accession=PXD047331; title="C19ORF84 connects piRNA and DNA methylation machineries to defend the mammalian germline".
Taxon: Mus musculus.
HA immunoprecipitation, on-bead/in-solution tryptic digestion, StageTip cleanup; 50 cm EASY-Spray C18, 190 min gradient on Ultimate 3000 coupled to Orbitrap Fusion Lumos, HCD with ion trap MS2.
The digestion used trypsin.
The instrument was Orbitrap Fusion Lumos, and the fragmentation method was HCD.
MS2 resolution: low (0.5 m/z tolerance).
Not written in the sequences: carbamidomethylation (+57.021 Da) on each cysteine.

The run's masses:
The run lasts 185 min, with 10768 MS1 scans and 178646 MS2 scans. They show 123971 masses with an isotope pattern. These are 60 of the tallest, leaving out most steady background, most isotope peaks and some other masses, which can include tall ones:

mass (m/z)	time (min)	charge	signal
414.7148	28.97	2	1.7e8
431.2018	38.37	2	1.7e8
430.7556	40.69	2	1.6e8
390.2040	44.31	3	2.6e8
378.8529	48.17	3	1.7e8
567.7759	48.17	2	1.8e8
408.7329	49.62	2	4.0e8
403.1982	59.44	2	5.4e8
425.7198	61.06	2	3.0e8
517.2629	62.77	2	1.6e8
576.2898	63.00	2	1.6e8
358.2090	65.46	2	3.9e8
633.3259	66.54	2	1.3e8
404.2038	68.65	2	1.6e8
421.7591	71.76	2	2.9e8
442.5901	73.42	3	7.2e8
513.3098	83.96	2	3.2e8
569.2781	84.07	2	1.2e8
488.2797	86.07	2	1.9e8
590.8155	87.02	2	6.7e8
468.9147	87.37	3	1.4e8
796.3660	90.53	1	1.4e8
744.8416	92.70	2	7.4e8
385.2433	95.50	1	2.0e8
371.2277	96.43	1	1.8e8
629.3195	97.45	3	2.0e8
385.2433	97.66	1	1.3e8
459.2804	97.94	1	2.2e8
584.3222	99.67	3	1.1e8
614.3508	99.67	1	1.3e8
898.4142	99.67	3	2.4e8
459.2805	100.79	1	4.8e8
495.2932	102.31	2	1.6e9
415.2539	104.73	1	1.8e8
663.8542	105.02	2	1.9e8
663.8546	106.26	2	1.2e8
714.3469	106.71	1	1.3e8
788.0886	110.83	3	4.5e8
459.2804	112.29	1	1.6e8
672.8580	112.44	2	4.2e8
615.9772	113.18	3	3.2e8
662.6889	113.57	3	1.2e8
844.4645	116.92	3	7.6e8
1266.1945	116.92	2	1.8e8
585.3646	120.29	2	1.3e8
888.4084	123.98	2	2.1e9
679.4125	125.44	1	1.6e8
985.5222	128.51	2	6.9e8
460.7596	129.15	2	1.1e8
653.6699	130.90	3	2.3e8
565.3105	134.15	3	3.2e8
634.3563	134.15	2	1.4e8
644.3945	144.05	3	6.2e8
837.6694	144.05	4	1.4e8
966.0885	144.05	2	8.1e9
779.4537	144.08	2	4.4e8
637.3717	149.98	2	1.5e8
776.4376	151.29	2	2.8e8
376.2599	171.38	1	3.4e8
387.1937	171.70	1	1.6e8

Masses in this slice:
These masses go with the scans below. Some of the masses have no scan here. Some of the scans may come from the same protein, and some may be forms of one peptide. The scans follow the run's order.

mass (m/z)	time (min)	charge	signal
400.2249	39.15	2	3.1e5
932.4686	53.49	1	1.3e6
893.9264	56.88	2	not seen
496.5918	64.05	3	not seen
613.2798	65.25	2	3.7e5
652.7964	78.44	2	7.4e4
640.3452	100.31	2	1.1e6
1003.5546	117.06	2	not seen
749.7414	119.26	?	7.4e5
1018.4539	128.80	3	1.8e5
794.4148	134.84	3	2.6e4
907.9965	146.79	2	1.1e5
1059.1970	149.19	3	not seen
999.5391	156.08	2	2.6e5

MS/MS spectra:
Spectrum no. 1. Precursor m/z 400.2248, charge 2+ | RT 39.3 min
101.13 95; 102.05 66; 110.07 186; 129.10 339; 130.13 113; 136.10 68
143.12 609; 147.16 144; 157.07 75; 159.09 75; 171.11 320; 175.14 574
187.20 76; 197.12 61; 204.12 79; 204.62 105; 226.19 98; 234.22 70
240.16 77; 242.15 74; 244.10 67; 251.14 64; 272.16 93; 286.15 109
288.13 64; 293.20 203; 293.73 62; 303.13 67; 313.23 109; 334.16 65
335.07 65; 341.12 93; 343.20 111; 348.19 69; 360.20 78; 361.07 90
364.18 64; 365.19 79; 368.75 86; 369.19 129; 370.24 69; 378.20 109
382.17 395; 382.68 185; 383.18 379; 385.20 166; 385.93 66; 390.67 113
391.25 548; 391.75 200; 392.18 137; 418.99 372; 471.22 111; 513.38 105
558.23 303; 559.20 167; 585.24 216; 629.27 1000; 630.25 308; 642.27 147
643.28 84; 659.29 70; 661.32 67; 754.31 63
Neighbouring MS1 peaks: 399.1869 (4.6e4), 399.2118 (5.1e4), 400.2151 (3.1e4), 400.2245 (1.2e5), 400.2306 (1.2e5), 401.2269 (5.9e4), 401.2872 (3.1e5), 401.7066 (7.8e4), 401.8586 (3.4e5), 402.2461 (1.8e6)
Ions assigned: 629.27 = y6, 143.12 = a2, 175.14 = y1, 391.25 = precursor-H2O++, 171.11 = b2, 630.25 = y6 isotope, 558.23 = y5, 343.20 = y3, 471.22 = y4, 272.16 = y2, 157.07 = y1-H2O, 242.15 = b3
Possible identities: {"AVASQAPR": "confident"}

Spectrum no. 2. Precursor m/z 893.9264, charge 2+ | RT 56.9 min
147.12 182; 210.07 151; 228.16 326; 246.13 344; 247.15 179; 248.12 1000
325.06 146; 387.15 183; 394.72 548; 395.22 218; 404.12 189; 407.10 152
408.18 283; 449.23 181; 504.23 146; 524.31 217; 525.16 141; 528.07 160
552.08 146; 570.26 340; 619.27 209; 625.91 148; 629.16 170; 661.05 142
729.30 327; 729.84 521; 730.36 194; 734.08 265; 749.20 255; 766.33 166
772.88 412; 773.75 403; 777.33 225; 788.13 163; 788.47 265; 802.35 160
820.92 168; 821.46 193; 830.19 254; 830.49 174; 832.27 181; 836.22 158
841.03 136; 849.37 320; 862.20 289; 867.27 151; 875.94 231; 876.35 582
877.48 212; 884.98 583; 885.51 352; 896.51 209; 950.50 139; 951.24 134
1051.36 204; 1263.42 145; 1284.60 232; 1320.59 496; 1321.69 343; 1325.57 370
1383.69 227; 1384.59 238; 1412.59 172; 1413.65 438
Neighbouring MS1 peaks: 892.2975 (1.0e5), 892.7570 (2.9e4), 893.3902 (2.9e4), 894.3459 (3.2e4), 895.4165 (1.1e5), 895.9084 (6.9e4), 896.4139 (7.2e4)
Ions assigned: 884.98 = precursor-H2O++, 729.84 = y13++, 1320.59 = y12, 772.88 = y14++, 1321.69 = y12 isotope, 1384.59 = b13 isotope, 1284.60 = b12, 1383.69 = b13, 524.31 = b5, 404.12 = y3, 387.15 = y3-NH3, 147.12 = y1, 449.23 = b4-H2O, 820.92 = b15++, 1263.42 = y11, 661.05 = y12++
Possible identities: {"LESHGSSEESLQVQEK": "probable"}

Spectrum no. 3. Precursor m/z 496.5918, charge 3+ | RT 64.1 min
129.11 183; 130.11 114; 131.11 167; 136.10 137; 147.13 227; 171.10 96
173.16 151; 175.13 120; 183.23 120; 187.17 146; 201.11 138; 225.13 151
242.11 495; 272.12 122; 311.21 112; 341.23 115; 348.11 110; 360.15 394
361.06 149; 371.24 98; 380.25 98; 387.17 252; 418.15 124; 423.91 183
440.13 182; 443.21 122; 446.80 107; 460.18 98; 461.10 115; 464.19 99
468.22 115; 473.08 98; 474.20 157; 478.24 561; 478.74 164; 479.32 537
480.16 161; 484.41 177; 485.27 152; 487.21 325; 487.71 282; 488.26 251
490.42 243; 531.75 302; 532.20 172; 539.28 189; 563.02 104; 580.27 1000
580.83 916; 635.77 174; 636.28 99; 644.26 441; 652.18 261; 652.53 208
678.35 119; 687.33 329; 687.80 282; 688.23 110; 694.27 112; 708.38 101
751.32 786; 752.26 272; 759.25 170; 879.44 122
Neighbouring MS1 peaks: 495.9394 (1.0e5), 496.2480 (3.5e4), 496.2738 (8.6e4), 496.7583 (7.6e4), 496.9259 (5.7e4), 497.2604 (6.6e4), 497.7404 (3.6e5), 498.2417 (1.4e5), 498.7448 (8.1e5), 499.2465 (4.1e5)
Ions assigned: 580.27 = y10++, 644.26 = y11++, 531.75 = y9++, 687.80 = y12++, 652.18 = b6, 173.16 = a2, 201.11 = b2, 272.12 = y2, 175.13 = y1, 311.21 = b3-H2O, 708.38 = y6
Possible identities: {"LSQPPEQLDAHPR": "probable"}

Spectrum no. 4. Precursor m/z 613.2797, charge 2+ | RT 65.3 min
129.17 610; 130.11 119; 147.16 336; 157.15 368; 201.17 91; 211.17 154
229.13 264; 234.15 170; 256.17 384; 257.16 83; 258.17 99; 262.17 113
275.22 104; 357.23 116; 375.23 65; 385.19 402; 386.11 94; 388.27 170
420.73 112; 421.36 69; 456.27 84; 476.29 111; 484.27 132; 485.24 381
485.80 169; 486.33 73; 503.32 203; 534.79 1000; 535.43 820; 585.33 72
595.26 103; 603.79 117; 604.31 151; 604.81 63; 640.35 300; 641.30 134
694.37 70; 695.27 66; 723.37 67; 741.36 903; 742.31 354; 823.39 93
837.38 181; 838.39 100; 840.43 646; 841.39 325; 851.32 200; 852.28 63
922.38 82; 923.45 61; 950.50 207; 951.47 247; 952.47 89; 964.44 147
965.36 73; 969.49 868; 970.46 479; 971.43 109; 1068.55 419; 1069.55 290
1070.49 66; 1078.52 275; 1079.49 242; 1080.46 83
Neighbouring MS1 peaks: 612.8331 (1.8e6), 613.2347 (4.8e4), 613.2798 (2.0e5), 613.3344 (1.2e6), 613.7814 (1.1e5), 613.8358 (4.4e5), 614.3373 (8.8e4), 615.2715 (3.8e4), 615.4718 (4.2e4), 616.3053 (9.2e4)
Ions assigned: 969.49 = y8, 970.46 = y8 isotope, 485.24 = y8++, 157.15 = y1-H2O, 229.13 = a2, 951.47 = y8-H2O, 851.32 = b7, 604.31 = precursor-H2O++, 357.23 = y3-H2O, 952.47 = y8-H2O isotope, 456.27 = b4, 922.38 = b8, 585.33 = b5, 694.37 = a6, 375.23 = y3, 852.28 = b7 isotope, 923.45 = b8 isotope
Possible identities: {"QQAQEHEAER": "possible", "NFINDEM(ox)QAK": "unlikely", "QQQAEHEAER": "unlikely"}

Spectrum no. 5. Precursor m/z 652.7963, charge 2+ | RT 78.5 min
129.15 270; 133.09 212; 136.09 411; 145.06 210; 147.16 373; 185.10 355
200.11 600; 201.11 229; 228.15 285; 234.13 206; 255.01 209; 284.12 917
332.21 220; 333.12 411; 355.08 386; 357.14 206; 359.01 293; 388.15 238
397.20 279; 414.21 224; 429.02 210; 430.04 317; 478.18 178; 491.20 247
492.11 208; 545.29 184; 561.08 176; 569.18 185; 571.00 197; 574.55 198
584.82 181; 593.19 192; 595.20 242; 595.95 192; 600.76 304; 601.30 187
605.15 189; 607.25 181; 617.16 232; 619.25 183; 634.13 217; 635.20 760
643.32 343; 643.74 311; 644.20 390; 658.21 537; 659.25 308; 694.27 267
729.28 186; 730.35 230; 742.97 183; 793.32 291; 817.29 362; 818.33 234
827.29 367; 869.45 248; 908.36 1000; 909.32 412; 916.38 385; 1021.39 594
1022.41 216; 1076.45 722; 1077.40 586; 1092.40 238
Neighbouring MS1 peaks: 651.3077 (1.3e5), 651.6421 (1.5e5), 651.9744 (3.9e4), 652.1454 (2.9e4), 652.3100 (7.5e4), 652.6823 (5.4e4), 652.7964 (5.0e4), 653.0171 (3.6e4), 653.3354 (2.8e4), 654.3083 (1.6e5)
Ions assigned: 908.36 = y8, 284.12 = b3, 1021.39 = y9, 909.32 = y8 isotope, 147.16 = y1, 827.29 = b8, 185.10 = a2, 643.74 = precursor-H2O++, 793.32 = y7, 397.20 = b4, 129.15 = y1-H2O, 694.27 = y6, 595.20 = y11++, 1092.40 = y10, 1022.41 = y9 isotope, 234.13 = y2, 593.19 = b6-H2O, 607.25 = y5, 478.18 = y4
Possible identities: {"DPALDVSEDESK": "confident"}

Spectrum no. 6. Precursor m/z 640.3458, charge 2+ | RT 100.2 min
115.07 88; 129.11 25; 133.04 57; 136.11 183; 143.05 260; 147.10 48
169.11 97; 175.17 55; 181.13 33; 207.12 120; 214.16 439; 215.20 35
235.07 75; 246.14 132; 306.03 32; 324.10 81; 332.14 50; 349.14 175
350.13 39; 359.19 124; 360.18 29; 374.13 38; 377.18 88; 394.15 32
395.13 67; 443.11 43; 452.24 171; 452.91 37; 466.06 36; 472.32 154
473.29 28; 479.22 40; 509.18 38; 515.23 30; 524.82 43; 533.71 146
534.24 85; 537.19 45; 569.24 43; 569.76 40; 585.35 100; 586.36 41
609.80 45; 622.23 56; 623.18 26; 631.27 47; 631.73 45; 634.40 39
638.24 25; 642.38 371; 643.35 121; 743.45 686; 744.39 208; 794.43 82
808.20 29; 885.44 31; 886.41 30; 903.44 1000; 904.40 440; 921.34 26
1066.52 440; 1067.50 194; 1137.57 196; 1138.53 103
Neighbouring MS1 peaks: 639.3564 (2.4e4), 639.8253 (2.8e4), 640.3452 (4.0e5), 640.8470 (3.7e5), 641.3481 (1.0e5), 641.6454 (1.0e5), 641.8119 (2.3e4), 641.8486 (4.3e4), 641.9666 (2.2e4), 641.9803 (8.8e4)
Ions assigned: none made
Possible identities: unknown

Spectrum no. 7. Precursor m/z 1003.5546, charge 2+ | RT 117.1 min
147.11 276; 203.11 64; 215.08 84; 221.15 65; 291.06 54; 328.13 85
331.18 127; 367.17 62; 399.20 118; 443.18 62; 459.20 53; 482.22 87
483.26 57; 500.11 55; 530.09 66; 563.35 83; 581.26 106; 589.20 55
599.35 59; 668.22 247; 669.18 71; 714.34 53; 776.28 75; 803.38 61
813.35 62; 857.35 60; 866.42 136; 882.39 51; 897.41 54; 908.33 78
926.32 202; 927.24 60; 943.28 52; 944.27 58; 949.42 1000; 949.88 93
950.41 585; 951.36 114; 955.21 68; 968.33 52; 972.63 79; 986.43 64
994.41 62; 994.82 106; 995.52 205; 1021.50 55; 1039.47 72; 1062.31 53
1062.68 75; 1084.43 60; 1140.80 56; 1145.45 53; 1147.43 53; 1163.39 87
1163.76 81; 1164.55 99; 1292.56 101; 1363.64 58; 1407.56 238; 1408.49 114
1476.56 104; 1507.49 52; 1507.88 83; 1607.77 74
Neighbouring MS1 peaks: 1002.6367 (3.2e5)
Ions assigned: 949.42 = y9, 668.22 = y6, 1407.56 = y13, 995.52 = precursor-NH3++, 926.32 = b9-H2O, 399.20 = b4, 1408.49 = y13 isotope, 581.26 = b6-H2O, 1292.56 = y12, 482.22 = b5-H2O, 1163.39 = y11, 328.13 = b3, 215.08 = b2, 1607.77 = y15, 1039.47 = b10-H2O, 669.18 = y6 isotope, 994.41 = precursor-H2O++, 927.24 = b9-H2O isotope, 599.35 = b6, 714.34 = b7
Possible identities: {"TLLATVDETIPALPASTHR": "confident"}

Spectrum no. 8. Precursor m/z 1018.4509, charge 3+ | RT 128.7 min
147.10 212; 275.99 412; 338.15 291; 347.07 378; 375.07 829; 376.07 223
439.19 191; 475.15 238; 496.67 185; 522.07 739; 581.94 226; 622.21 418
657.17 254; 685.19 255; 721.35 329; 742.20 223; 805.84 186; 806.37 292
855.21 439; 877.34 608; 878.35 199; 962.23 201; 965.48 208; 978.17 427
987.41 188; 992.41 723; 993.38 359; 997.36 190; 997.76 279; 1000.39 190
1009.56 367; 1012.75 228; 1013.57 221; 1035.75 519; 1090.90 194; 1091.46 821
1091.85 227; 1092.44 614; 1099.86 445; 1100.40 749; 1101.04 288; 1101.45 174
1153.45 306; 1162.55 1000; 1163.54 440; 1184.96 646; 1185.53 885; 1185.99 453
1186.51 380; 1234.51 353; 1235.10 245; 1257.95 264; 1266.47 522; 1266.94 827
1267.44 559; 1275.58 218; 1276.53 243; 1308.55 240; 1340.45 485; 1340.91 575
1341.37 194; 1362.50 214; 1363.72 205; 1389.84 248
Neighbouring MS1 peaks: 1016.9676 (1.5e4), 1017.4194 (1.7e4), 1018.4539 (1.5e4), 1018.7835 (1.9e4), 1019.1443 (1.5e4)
Ions assigned: 1162.55 = y10, 1185.53 = y21++, 375.07 = b3, 1266.94 = y22++, 1091.46 = y9, 1100.40 = y19++, 522.07 = b4, 992.41 = y8, 877.34 = y7, 1035.75 = y18++, 1340.45 = y23++, 1163.54 = y10 isotope, 855.21 = b7, 978.17 = y17++, 622.21 = y4, 275.99 = b2, 347.07 = a3, 993.38 = y8 isotope, 721.35 = y5, 806.37 = y14++, 338.15 = y2, 685.19 = b5, 657.17 = a5, 1389.84 = y24++, 475.15 = y3, 1012.75 = precursor-H2O+++, 581.94 = y10++, 376.07 = b3 isotope, 742.20 = b6, 1275.58 = y11, 1362.50 = y12, 878.35 = y7 isotope, 1090.90 = y19-H2O++, 439.19 = y7++, 496.67 = y8++
Possible identities: {"CDVM(ox)YGIEDTQDTM(ox)SLAVDGVVFHYR": "confident"}

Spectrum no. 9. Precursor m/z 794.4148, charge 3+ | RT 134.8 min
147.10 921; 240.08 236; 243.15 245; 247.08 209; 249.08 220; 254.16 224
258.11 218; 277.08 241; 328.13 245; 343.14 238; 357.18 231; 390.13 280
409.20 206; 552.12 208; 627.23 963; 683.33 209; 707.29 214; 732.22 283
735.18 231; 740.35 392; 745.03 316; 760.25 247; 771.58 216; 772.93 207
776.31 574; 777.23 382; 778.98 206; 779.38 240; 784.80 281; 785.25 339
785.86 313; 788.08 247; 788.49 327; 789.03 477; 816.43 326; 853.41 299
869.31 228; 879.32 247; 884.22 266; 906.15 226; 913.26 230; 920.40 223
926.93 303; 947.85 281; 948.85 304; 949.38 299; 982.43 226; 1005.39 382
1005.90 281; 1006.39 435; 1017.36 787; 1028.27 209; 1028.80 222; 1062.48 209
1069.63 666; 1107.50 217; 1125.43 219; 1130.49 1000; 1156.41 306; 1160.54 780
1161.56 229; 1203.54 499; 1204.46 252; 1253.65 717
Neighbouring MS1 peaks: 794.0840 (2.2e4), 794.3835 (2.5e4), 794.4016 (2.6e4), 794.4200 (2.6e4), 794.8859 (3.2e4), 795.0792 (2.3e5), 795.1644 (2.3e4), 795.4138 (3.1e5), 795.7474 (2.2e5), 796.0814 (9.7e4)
Ions assigned: none made
Possible identities: not identified

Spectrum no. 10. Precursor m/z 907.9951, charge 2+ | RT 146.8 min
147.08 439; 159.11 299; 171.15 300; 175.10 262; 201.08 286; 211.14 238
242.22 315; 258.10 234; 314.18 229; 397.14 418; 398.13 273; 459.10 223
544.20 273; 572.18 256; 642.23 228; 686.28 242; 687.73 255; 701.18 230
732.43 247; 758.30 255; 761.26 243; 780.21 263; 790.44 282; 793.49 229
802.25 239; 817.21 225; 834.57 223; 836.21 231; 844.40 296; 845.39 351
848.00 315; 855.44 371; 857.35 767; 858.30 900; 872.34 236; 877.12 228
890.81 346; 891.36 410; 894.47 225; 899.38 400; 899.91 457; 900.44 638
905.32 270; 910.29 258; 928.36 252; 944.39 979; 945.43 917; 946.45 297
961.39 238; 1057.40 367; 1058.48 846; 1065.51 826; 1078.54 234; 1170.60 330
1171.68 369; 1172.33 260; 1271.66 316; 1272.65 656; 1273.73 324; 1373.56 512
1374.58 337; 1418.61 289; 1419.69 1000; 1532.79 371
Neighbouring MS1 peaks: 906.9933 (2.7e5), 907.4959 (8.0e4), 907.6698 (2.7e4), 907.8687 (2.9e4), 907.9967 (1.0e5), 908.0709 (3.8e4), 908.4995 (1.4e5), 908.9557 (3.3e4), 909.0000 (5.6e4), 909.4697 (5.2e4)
Ions assigned: 944.39 = y9, 857.35 = y8, 899.91 = precursor-NH3++, 397.14 = b3, 899.38 = precursor-H2O++, 1057.40 = y10, 1170.60 = y11, 1271.66 = y12, 1418.61 = y13, 544.20 = b4, 175.10 = y1, 758.30 = b6
Possible identities: {"WPIFTLLSPQEAGSIR": "probable"}

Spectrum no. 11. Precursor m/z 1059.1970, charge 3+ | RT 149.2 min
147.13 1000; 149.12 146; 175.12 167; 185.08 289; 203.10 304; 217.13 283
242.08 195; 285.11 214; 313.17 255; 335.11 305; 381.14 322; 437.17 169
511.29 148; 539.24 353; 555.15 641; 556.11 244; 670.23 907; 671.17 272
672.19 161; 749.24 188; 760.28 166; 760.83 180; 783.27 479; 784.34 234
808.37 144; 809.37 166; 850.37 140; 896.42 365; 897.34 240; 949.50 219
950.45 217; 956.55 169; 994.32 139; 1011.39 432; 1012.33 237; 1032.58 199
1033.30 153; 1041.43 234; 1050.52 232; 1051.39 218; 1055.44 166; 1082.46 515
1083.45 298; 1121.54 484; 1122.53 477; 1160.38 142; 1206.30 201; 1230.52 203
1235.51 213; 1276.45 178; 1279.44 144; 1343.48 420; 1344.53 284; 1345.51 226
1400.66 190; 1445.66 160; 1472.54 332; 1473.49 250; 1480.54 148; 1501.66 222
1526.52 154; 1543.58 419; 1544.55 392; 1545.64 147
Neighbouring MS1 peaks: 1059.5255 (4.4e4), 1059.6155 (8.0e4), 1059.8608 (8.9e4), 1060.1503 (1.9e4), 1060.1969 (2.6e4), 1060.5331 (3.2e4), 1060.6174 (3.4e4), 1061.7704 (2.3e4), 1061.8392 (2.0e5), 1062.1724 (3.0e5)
Ions assigned: 670.23 = y5, 555.15 = y4, 1082.46 = y9, 1121.54 = b12, 783.27 = y6, 1011.39 = y8, 1343.48 = y11, 1543.58 = y13, 1544.55 = y13 isotope, 896.42 = y7, 539.24 = b6, 1472.54 = y12, 335.11 = y2, 1083.45 = y9 isotope, 185.08 = b2, 1344.53 = y11 isotope, 671.17 = y5 isotope, 313.17 = b4, 1473.49 = y12 isotope, 556.11 = y4 isotope, 897.34 = y7 isotope, 1012.33 = y8 isotope, 784.34 = y6 isotope, 1050.52 = b11, 1501.66 = b29++, 949.50 = b10, 285.11 = a4, 1032.58 = b11-H2O, 242.08 = b3, 749.24 = b8, 760.83 = b16++, 175.12 = y1, 1526.52 = y13-NH3, 850.37 = b9, 994.32 = y8-NH3
Possible identities: {"IAGAPEPLTVTAPSLTIAENM(ox)ADLIDGYCR": "confident"}

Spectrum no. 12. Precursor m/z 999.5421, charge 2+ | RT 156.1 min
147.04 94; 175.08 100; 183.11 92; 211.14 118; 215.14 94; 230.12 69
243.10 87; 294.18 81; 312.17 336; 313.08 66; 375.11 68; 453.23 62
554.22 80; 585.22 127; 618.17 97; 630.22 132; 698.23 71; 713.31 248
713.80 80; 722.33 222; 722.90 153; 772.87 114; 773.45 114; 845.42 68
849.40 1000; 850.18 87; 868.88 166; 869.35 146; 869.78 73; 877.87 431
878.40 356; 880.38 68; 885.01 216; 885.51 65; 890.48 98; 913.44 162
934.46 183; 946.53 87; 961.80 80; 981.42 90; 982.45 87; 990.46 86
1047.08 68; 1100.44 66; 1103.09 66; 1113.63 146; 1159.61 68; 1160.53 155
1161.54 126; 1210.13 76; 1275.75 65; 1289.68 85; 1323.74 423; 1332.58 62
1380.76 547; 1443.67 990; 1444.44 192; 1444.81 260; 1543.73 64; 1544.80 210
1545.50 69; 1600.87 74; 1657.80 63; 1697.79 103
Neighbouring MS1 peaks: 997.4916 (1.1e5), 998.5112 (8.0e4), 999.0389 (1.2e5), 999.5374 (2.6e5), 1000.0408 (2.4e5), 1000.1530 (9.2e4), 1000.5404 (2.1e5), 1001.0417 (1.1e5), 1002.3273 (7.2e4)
Ions assigned: 1443.67 = y13, 877.87 = y16++, 312.17 = a3, 713.31 = y13-H2O++, 722.33 = b7, 1544.80 = y14, 934.46 = y17++, 868.88 = y16-H2O++, 1160.53 = y10, 630.22 = y5, 1161.54 = y10 isotope, 772.87 = y14++, 175.08 = y1, 890.48 = y7, 215.14 = a2, 243.10 = b2, 554.22 = b5, 1275.75 = y11, 1657.80 = y15, 453.23 = b4
Possible identities: {"EIPLTPADQAAFLNEVLR isolated at M+1": "confident"}

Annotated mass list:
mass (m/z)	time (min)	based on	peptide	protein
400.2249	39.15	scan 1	AVASQAPR	Pclaf
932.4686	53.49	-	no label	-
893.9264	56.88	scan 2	LESHGSSEESLQVQEK	Vcan
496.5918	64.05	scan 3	LSQPPEQLDAHPR	-
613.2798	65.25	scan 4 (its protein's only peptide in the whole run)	QQAQEHEAER (only a guess)	Rabep2, if the peptide is right (rests on one peptide)
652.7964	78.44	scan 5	DPALDVSEDESK	Vcan
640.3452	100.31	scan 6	no label	-
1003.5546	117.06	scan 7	TLLATVDETIPALPASTHR	Ptk2
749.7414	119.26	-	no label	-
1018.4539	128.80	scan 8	CDVM(ox)YGIEDTQDTM(ox)SLAVDGVVFHYR	Vcan
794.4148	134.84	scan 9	no label	-
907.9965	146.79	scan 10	WPIFTLLSPQEAGSIR	Rcbtb1
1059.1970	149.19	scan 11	IAGAPEPLTVTAPSLTIAENM(ox)ADLIDGYCR	Ptk2
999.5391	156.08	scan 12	EIPLTPADQAAFLNEVLR isolated at M+1	Szt2

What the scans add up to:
- Scans 2, 5 and 8: 3 peptides of Versican core protein (Vcan, Q62059). These scans cover residues 130-155, 2580-2595 and 2868-2879 of its 3357 residues.
- Scans 7 and 11: 2 peptides of Focal adhesion kinase 1 (Ptk2, P34152). These scans cover residues 320-349 and 963-981 of its 1052 residues.